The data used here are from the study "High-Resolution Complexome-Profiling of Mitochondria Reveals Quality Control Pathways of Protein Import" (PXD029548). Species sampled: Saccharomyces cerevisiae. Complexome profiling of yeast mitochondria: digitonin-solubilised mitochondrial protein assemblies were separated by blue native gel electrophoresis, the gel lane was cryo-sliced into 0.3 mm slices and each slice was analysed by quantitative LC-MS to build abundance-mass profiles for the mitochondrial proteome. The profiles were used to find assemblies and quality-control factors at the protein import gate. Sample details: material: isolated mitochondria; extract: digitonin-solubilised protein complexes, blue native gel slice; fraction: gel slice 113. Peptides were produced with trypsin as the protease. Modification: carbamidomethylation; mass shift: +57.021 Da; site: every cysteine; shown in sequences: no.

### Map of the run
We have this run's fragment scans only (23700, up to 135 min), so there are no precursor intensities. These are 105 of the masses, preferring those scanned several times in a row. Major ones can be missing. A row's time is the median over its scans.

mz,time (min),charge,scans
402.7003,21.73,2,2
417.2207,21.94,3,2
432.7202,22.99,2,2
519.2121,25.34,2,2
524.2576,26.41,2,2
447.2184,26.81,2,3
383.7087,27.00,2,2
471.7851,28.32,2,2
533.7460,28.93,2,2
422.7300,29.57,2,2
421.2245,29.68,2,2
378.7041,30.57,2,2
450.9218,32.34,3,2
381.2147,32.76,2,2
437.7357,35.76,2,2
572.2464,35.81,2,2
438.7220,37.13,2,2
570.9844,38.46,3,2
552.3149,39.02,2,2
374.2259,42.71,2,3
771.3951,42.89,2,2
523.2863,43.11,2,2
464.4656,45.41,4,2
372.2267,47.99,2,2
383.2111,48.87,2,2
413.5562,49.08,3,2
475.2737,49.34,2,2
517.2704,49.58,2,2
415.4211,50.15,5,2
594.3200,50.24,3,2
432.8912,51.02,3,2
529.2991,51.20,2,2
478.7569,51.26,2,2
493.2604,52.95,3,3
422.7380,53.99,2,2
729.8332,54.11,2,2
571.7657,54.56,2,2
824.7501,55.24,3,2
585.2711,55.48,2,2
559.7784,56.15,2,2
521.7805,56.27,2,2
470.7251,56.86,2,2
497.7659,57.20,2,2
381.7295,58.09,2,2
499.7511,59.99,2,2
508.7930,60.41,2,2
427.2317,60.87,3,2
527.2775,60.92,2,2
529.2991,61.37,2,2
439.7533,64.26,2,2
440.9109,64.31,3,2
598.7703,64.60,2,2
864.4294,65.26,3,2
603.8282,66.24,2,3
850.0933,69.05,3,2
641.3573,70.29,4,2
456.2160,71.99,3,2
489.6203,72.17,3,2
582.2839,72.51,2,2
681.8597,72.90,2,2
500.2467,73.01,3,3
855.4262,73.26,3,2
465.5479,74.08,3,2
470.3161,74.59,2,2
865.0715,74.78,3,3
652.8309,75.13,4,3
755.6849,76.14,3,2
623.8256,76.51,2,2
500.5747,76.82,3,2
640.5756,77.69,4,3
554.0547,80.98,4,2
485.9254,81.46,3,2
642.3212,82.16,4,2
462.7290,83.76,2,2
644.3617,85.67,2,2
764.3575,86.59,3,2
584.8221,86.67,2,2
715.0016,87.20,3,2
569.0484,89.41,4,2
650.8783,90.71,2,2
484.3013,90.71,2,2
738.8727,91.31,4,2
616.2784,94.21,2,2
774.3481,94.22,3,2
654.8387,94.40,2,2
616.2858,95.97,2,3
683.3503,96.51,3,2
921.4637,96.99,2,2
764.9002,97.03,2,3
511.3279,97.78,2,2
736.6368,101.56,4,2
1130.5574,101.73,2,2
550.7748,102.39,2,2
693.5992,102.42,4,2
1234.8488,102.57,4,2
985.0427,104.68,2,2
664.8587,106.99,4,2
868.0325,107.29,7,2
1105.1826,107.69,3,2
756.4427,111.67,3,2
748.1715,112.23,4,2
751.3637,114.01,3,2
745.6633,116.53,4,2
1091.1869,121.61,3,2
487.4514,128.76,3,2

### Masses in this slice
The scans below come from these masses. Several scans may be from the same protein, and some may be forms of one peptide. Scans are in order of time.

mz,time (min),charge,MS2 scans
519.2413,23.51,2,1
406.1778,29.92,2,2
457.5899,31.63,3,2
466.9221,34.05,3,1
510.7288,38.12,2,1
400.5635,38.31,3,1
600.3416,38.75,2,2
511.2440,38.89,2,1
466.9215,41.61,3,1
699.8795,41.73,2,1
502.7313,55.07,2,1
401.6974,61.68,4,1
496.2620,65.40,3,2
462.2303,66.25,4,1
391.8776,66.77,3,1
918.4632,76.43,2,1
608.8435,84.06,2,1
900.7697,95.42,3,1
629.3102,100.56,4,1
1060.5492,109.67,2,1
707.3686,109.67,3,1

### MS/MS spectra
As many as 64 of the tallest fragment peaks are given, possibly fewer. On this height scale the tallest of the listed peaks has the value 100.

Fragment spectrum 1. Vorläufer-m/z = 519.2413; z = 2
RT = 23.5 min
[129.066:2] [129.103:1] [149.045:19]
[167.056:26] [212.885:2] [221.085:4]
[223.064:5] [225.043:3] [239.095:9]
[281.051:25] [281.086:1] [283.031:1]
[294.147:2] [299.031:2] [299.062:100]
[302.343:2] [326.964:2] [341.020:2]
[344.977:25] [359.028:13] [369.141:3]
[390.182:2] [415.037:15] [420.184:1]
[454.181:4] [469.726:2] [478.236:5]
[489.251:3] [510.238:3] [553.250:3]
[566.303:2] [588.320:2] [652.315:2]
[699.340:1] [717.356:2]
Shortlist: {"QQEVVCM(ox)K": 0.90}
Labelled peaks:
454.18,y3
553.25,y4
369.14,b3-17
489.25,y4-64
510.24,prec-18^2+
390.18,y3-64
652.32,y5
566.30,b5-18
294.15,y2
717.36,y6-64
588.32,y5-64
129.10,y1-18

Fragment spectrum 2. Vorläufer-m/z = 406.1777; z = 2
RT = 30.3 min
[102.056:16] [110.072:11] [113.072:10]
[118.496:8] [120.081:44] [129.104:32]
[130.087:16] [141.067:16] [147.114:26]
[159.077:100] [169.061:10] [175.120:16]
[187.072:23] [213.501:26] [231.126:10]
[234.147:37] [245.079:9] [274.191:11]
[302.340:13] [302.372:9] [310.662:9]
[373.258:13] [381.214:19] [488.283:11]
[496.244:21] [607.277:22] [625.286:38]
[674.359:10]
Shortlist: {"DAEDFSK": 0.99}
Labelled peaks:
159.08,a2
120.08,Imm-F
625.29,y5
234.15,y2
129.10,y1-18
147.11,y1
187.07,b2
607.28,y5-18
496.24,y4
381.21,y3
130.09,y1-17
102.06,Imm-E
169.06,b2-18
245.08,int. ED

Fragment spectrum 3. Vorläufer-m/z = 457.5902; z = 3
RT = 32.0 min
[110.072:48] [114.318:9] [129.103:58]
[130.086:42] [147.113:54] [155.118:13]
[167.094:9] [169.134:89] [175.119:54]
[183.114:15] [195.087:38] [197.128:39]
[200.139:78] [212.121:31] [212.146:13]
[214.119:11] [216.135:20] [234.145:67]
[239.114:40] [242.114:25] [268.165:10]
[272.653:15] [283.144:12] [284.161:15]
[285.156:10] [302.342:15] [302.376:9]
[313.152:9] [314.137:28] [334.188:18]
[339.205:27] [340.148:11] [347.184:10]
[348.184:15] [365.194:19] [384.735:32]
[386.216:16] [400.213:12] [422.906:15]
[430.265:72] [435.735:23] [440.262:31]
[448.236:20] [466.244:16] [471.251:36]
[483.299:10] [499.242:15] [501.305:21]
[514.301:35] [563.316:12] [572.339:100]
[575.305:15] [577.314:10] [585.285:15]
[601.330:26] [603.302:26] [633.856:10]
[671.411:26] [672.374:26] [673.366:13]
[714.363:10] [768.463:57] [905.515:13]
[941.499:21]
Shortlist: {"NLHTHPVAAPVSK": 0.99}
Labelled peaks:
572.34,y6
169.13,int. PV-28
200.14,a2
430.27,y4
234.15,y2
129.10,y1-18
768.46,y8
147.11,y1
110.07,Imm-H
130.09,y1-17
239.11,int. HT
197.13,int. PV
471.25,b9^2+
384.74,y8^2+
339.21,int. PVAA
603.30,b5
671.41,y7
435.74,b8^2+
501.31,y5
941.50,b9
448.24,b4-18
216.14,y2-18
365.19,b3
334.19,int. HPV
466.24,b4
575.31,a5
585.29,b5-18
284.16,int. PVS
905.52,y9
563.32,y11-18^2+
400.21,b7^2+
268.17,int. PVA
347.18,b3-18
483.30,y5-18

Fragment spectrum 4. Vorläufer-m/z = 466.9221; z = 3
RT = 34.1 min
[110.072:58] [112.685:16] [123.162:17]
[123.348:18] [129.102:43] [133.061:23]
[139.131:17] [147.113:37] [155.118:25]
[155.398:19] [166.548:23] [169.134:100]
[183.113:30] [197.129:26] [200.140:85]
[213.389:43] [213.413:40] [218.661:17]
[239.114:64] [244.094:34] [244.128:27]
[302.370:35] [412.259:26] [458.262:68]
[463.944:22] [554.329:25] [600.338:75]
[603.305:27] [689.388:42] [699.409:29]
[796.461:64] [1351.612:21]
Shortlist: {"NLHTHPVAAPVS(fo)K": 0.40}
Labelled peaks:
200.14,a2
600.34,y6
458.26,y4
796.46,y8
110.07,Imm-H
129.10,y1-18
147.11,y1
699.41,y7
603.31,b5
244.13,y2-18

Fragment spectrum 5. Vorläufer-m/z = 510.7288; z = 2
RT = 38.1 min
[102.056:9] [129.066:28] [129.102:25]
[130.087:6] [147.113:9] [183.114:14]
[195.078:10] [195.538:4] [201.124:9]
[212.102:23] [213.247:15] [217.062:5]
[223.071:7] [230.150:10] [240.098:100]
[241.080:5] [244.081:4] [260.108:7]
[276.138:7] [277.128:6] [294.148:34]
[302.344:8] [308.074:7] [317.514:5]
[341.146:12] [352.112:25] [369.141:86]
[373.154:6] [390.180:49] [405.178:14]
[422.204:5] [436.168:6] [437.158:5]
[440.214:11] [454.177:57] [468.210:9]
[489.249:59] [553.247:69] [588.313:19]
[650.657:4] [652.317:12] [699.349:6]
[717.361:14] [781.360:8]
Compared with scan 1, the neutral mass is about 17.03 Da lighter. Recurring here: scan 1's y2, y3, y4 and y5.
Shortlist: {"(pyro)-QQEVVCM(ox)K": 0.99}
Labelled peaks:
240.10,b2
369.14,b3
553.25,y4
489.25,y4-64
454.18,y3
390.18,y3-64
294.15,y2
352.11,b3-17
129.10,y1-18
212.10,a2
717.36,y6-64
341.15,a3
652.32,y5
440.21,a4
230.15,y2-64
147.11,y1
102.06,Imm-E
468.21,b4
781.36,y6
308.07,int. CM(ox)
260.11,int. VC
276.14,y2-18
223.07,b2-17
436.17,y3-18
130.09,y1-17
277.13,y4^2+
437.16,y3-17

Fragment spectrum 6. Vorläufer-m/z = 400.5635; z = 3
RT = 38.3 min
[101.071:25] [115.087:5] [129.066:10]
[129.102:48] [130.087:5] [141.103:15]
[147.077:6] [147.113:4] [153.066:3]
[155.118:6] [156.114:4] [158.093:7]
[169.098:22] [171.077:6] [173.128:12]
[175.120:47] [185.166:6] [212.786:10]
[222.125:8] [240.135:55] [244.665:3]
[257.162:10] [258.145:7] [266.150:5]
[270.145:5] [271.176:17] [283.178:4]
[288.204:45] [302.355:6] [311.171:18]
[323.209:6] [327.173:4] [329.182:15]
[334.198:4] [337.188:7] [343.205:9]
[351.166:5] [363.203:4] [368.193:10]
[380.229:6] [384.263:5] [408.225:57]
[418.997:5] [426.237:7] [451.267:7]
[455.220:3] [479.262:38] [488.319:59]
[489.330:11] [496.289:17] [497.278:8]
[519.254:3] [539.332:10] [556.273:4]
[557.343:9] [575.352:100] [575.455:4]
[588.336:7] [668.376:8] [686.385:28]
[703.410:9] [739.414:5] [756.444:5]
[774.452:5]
Shortlist: {"EKPAAQSSLLR": 0.99}
Labelled peaks:
575.35,y5
488.32,y4
408.23,b4-18
240.14,b2-18
175.12,y1
288.20,y2
479.26,b5-18
686.39,y6-17
101.07,Imm-Q
169.10,b3-18^2+
271.18,y2-17
368.19,int. PAAQ
343.21,y6-18^2+
703.41,y6
557.34,y5-18
497.28,b5
337.19,b3-18
426.24,b4
258.15,b2
158.09,y1-17
774.45,y7
384.26,y3-17
756.44,y7-18
244.67,y4^2+

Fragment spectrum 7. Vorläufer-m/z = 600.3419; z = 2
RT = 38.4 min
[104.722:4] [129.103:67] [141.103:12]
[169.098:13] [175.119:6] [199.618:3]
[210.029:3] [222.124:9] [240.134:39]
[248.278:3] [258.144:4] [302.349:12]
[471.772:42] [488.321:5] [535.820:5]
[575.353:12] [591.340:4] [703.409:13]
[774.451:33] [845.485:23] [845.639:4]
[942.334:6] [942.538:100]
Same neutral mass as scan 6, at another charge and at about the same time. Shared peaks include that scan's b2, y1, y4, y5, y6 and y7.
Shortlist: {"EKPAAQSSLLR": 0.99}
Labelled peaks:
942.54,y9
471.77,y9^2+
240.13,b2-18
774.45,y7
845.49,y8
703.41,y6
169.10,int. PA
141.10,int. PA-28
575.35,y5
175.12,y1
535.82,y10^2+
488.32,y4
258.14,b2
591.34,prec-18^2+

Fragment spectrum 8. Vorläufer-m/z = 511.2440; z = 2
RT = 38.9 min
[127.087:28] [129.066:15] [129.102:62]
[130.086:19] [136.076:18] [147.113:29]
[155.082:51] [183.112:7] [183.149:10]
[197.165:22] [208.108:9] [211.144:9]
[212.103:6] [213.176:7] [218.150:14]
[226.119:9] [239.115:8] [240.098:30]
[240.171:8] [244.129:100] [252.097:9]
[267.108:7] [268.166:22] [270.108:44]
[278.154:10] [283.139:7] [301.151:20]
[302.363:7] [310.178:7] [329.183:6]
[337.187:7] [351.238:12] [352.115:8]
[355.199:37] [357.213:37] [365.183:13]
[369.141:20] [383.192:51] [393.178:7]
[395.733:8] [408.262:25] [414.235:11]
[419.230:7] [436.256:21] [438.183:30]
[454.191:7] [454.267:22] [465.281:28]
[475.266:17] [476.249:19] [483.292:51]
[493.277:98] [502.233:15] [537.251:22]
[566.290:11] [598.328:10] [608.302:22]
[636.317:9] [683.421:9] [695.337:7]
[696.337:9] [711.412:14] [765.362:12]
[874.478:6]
Relative to scan 1, this peptide measures about 15.99 Da lighter. Shifted by that mass: that scan's y2 to 278.15, y3 to 438.18, y4 to 537.25, y5 to 636.32.
Shortlist: {"QQEVVCMK": 0.99}
Labelled peaks:
129.10,y1-18
383.19,y6^2+
240.10,b2-17
438.18,y3
147.11,y1
537.25,y4
369.14,b3-17
130.09,y1-17
502.23,prec-18^2+
765.36,y6
566.29,b5-18
278.15,y2
636.32,y5
239.12,b2-18

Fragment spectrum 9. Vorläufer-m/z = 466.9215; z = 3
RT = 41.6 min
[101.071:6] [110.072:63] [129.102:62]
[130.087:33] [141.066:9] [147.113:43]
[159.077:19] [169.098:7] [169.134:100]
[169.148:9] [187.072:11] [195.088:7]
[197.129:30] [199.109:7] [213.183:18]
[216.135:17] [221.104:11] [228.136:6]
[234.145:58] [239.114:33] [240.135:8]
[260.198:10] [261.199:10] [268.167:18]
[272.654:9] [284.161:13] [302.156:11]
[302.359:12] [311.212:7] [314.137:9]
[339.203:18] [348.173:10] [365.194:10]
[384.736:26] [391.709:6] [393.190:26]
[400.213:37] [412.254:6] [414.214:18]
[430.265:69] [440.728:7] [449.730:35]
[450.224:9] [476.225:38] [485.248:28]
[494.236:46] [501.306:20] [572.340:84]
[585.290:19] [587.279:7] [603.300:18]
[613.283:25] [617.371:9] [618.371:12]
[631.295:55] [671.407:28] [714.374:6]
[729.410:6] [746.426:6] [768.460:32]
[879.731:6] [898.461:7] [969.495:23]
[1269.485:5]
Against scan 3, the neutral mass is about 27.99 Da heavier. Shared peaks include scan 3's y1, y2, y4, y5, y6, y7, y8 and y8^2+. Moved by the same mass, divided by the ion's charge: scan 3's b3 to 393.19, b4 to 494.24, b5 to 631.30, b7^2+ to 414.21, b8^2+ to 449.73.
Shortlist: {"(fo)-NLHTHPVAAPVSK": 0.80, "NLHT(fo)HPVAAPVSK": 0.10}
Labelled peaks for the leading candidate:
169.13,int. PV-28
572.34,y6
430.27,y4
110.07,Imm-H
129.10,y1-18
234.15,y2
631.30,b5
494.24,b4
147.11,y1
476.23,b4-18
449.73,b8^2+
130.09,y1-17
239.11,int. HT
768.46,y8
197.13,int. PV
671.41,y7
485.25,b9^2+
384.74,y8^2+
393.19,b3
613.28,b5-18
969.50,b9
501.31,y5
603.30,a5
414.21,b7^2+
339.20,int. PVAA
268.17,int. PVA
216.14,y2-18
284.16,int. PVS
221.10,int. HT-18
365.19,a3
240.14,int. AAP
440.73,b8-18^2+
169.10,int. AP
898.46,b8
412.25,y4-18
228.14,a2

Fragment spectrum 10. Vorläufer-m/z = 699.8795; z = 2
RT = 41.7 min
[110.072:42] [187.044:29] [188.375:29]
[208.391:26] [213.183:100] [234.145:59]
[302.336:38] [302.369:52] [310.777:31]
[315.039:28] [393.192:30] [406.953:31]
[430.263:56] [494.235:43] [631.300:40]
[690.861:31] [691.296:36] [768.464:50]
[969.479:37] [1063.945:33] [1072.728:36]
Shortlist: {"(fo)-NLHTHPVAAPVSK": 0.35}
Labelled peaks:
234.15,y2
430.26,y4
768.46,y8
494.24,b4
110.07,Imm-H
631.30,b5
969.48,b9
690.86,prec-18^2+
393.19,b3

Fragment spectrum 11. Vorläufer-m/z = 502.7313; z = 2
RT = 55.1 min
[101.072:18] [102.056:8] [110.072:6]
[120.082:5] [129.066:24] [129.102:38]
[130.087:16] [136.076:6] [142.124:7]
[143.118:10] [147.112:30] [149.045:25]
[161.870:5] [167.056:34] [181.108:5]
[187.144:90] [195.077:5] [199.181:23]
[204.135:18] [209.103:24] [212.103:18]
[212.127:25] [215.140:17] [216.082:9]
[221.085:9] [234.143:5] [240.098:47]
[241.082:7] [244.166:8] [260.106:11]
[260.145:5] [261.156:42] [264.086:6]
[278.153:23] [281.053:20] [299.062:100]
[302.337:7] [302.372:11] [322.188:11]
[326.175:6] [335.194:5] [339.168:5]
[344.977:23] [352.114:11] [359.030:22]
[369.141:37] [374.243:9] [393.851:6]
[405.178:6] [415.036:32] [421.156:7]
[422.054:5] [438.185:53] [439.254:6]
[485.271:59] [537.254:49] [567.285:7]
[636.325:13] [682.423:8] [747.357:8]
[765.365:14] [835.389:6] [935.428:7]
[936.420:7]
Relative to scan 5, the neutral mass is about 16.00 Da lighter. The peaks in common include scan 5's b2, b3 and y1. Shifted by that mass: that scan's y2 to 278.15, y3 to 438.19, y4 to 537.25, y5 to 636.33, y6 to 765.37.
Shortlist: {"(pyro)-QQEVVCMK": 0.99}
Labelled peaks:
438.19,y3
537.25,y4
240.10,b2
129.10,y1-18
369.14,b3
147.11,y1
278.15,y2
212.10,a2
101.07,Imm-Q
130.09,y1-17
765.37,y6
636.33,y5
352.11,b3-17
102.06,Imm-E
747.36,y6-18
567.29,b5
421.16,y3-17
260.15,y2-18

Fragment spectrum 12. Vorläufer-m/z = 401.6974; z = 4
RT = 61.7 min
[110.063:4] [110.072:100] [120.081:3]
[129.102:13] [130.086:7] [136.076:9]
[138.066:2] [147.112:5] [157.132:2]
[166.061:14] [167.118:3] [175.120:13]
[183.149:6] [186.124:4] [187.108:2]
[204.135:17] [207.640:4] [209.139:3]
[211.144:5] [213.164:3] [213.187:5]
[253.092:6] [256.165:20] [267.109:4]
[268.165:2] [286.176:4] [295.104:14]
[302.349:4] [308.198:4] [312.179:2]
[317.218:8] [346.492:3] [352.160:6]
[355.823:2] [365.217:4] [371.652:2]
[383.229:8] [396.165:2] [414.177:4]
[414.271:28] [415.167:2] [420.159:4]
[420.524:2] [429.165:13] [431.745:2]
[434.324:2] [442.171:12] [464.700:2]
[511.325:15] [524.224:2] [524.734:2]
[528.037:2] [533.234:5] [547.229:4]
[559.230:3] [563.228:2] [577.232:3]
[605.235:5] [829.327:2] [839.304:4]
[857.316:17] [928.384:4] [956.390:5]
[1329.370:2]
Shortlist: {"(fo)-HEFYHDVHPPLGK": 0.85}
Labelled peaks:
110.07,Imm-H
414.27,y4
256.17,y5^2+
204.14,y2
857.32,b6
511.33,y5
295.10,b2
166.06,b1
429.17,b6^2+
129.10,y1-18
442.17,b3
136.08,Imm-Y
317.22,y3
130.09,y1-17
183.15,int. PL-28
253.09,int. HD
352.16,int. HDV
147.11,y1
605.24,b4
211.14,int. PL
956.39,b7
267.11,a2
414.18,a3
207.64,y4^2+
186.12,y2-18
547.23,b8^2+
365.22,int. PPLG
420.16,b6-18^2+
308.20,int. PPL
839.30,b6-18
120.08,Imm-F
563.23,int. FYHD
187.11,y2-17
829.33,a6
371.65,b5^2+
268.17,int. PLG
431.75,y8^2+
138.07,a1

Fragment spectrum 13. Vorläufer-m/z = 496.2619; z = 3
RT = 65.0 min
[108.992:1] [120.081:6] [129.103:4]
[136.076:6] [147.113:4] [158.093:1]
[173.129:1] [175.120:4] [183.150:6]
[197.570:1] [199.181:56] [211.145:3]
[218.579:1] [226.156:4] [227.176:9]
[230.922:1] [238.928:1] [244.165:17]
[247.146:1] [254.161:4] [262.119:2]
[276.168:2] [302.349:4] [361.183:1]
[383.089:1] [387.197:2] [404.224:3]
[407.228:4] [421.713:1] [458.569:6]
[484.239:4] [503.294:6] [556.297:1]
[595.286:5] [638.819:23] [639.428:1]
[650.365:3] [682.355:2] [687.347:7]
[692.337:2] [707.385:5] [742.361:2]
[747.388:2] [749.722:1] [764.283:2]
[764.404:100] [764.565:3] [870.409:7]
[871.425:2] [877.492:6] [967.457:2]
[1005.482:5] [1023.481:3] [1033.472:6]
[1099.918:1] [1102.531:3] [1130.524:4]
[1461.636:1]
Shortlist: {"LPPRPEDFQYPK": 0.99}
Labelled peaks:
638.82,y10^2+
244.17,y2
687.35,y11^2+
136.08,Imm-Y
458.57,y11^3+
183.15,a2
120.08,Imm-F
595.29,int. PRPED
129.10,y1-18
407.23,y3
226.16,y2-18
147.11,y1
1023.48,y8
211.15,b2
682.36,y5
692.34,int. PPRPED
Probable second peptide in the scan: LIGGFVQTR, charge 2, m/z 495.79; its peaks: y1 175.12, b2 227.18, y2 276.17, y3 404.22, y4 503.29, y5 650.37, y6 707.39, y7 764.40, y8 877.49

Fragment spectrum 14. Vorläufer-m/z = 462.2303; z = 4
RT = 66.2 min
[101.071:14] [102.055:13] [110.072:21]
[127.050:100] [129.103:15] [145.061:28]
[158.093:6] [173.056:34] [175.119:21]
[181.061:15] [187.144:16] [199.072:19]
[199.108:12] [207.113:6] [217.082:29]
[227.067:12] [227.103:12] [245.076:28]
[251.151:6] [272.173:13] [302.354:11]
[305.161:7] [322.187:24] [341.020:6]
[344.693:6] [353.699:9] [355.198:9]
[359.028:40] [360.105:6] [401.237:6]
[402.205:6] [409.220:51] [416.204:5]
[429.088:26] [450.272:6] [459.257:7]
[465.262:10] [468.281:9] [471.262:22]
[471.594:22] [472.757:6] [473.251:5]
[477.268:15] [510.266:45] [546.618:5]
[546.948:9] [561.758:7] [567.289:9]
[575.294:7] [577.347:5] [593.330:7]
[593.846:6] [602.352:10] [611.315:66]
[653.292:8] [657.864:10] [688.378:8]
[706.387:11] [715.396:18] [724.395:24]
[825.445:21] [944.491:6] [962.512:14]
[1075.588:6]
Shortlist: {"GDEDPEKLHTLTTSFR": 0.99}
Labelled peaks:
611.32,y5
409.22,y3
510.27,y4
173.06,b2
217.08,int. DE-28
145.06,a2
245.08,int. DE
322.19,y2
724.40,y6
110.07,Imm-H
175.12,y1
825.45,y7
715.40,y12^2+
477.27,y12^3+
962.51,y8
102.06,Imm-E
227.10,int. PE
227.07,int. DE-18
199.11,int. PE-28
706.39,y6-18
657.86,y11-18^2+
602.35,y10^2+
468.28,int. PEKL
353.70,y6-18^2+
355.20,int. PEK
305.16,y2-17
561.76,b10^2+
472.76,y8-18^2+
158.09,y1-17
360.11,int. DED
251.15,int. LH
944.49,y8-18
1075.59,y9
473.25,y8-17^2+

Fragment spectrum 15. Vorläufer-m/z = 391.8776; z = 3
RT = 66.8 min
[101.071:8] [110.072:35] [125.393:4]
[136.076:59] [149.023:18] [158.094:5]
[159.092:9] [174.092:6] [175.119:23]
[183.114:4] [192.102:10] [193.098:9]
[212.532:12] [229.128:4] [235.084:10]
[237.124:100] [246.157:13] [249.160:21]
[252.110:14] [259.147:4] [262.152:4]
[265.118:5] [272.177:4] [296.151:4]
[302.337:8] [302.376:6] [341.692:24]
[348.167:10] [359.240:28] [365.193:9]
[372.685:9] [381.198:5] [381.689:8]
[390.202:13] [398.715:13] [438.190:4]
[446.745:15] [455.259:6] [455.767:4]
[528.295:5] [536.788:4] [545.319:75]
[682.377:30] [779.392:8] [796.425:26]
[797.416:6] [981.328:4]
Shortlist: {"TYINHWLAR": 0.99}
Labelled peaks:
237.12,a2
545.32,y4
136.08,Imm-Y
110.07,Imm-H
682.38,y5
359.24,y3
796.43,y6
341.69,y5^2+
175.12,y1
446.75,y7-17^2+
252.11,int. NH
390.20,y6-17^2+
398.72,y6^2+
246.16,y2
365.19,int. INH
159.09,Imm-W
779.39,y6-17
455.26,y7^2+
528.30,y4-17
158.09,y1-17
265.12,b2
536.79,y8^2+
229.13,y2-17
438.19,int. NHW

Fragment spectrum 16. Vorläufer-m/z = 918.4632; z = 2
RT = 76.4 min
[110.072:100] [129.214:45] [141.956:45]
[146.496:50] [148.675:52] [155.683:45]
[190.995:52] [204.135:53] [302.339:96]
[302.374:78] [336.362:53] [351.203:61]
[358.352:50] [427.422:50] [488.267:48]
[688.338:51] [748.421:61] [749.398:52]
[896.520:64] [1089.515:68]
Shortlist: {"IGINNHVVWDEAHFGK": 0.90}
Labelled peaks:
110.07,Imm-H
351.20,y3
748.42,b7
204.14,y2
688.34,y6
488.27,y4

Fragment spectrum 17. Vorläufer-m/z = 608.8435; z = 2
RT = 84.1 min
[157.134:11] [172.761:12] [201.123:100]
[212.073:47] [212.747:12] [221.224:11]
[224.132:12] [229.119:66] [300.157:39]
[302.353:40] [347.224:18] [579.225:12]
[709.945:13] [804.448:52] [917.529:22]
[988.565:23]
Shortlist: {"DIALGS(fo)SVVSIK": 0.20, "DIALGSS(fo)VVSIK": 0.20}
Labelled peaks for the leading candidate:
201.12,a2
229.12,b2
804.45,y8
300.16,b3
988.57,y10
917.53,y9
347.22,y3

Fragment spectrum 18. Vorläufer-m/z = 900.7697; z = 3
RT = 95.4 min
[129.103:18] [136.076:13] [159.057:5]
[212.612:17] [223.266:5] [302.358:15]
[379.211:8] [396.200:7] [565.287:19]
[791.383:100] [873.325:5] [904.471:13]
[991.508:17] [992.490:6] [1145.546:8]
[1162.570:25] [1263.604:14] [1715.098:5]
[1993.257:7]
Shortlist: {"IKNLEM(ox)GCYLAQTGNSLPEWGFR": 0.90}
Labelled peaks:
791.38,y6
1162.57,y10
565.29,y4
991.51,y8
1263.60,y11
904.47,y7
136.08,Imm-Y
1145.55,y10-17
379.21,y3
396.20,y6^2+

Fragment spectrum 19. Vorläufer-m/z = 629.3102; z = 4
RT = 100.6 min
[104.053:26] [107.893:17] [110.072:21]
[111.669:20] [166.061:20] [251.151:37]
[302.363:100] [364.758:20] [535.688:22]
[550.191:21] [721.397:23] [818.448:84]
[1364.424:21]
Shortlist: {"IHFDLLSHSGTGDANMPSLFQAR": 0.60}
Labelled peaks:
818.45,y7
251.15,b2
104.05,Imm-M
721.40,y6
110.07,Imm-H

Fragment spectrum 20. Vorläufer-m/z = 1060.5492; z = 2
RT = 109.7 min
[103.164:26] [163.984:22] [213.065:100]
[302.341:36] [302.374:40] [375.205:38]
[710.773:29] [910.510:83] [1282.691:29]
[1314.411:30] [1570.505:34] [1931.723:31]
Shortlist: {"LFNASFSALCVPLAYFTAK": 0.60}
Labelled peaks:
910.51,y8
375.21,b3
1282.69,y11

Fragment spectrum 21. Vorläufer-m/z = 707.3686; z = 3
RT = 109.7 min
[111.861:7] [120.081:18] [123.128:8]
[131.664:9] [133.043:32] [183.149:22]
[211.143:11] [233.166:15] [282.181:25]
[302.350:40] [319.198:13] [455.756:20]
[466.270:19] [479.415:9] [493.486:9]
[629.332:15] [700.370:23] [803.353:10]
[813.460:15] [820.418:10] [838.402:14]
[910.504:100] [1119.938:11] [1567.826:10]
Shortlist: {"LFNASFSALCVPLAYFTAK": 0.90}
Labelled peaks:
910.50,y8
133.04,Imm-C(cam)
282.18,int. PLA
700.37,y6
183.15,int. PL-28
455.76,y8^2+
466.27,y4
120.08,Imm-F
233.17,a2
629.33,y5
813.46,y7
838.40,b8
319.20,y3
211.14,int. PL

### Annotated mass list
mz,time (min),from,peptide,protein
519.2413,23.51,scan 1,QQEVVCM(ox)K,PMT2
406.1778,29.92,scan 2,DAEDFSK,PMT2
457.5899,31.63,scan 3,NLHTHPVAAPVSK,PMT2
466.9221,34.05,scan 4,NLHTHPVAAPVS(fo)K (only a guess),"PMT2, if the peptide is right"
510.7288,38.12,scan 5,(pyro)-QQEVVCM(ox)K,PMT2
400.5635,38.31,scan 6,EKPAAQSSLLR,PMT2
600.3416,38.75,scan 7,EKPAAQSSLLR,PMT2
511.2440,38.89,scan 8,QQEVVCMK,PMT2
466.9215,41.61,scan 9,(fo)-NLHTHPVAAPVSK (site uncertain),PMT2
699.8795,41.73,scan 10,(fo)-NLHTHPVAAPVSK (only a guess),"PMT2, if the peptide is right"
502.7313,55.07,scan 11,(pyro)-QQEVVCMK,PMT2
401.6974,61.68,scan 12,(fo)-HEFYHDVHPPLGK,PMT2 (or a close relative)
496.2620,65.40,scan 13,LPPRPEDFQYPK,PMT2
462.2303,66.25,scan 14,GDEDPEKLHTLTTSFR,PMT2
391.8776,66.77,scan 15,TYINHWLAR,PMT2
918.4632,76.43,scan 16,IGINNHVVWDEAHFGK,PMT2
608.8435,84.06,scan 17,DIALGS(fo)SVVSIK (only a guess),"PMT2, if the peptide is right"
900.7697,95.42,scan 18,IKNLEM(ox)GCYLAQTGNSLPEWGFR,PMT2
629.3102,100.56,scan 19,IHFDLLSHSGTGDANMPSLFQAR (uncertain),"PMT2, if the peptide is right"
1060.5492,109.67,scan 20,LFNASFSALCVPLAYFTAK (uncertain),"PMT2, if the peptide is right"
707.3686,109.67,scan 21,LFNASFSALCVPLAYFTAK,PMT2

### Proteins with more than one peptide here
- Scans 1, 2, 3, 5, 6, 7, 8, 9, 11, 12, 13, 14, 15, 16, 18 and 21: 11 peptides of Dolichyl-phosphate-mannose--protein mannosyltransferase 2 (PMT2, P31382). These scans cover residues 44-61, 83-98, 106-118, 153-171, 281-289, 426-438, 467-513 and 534-545 of its 759 residues. 1 of the peptides could also come from a close relative. Scans 4, 10, 17, 19 and 20 may belong here too.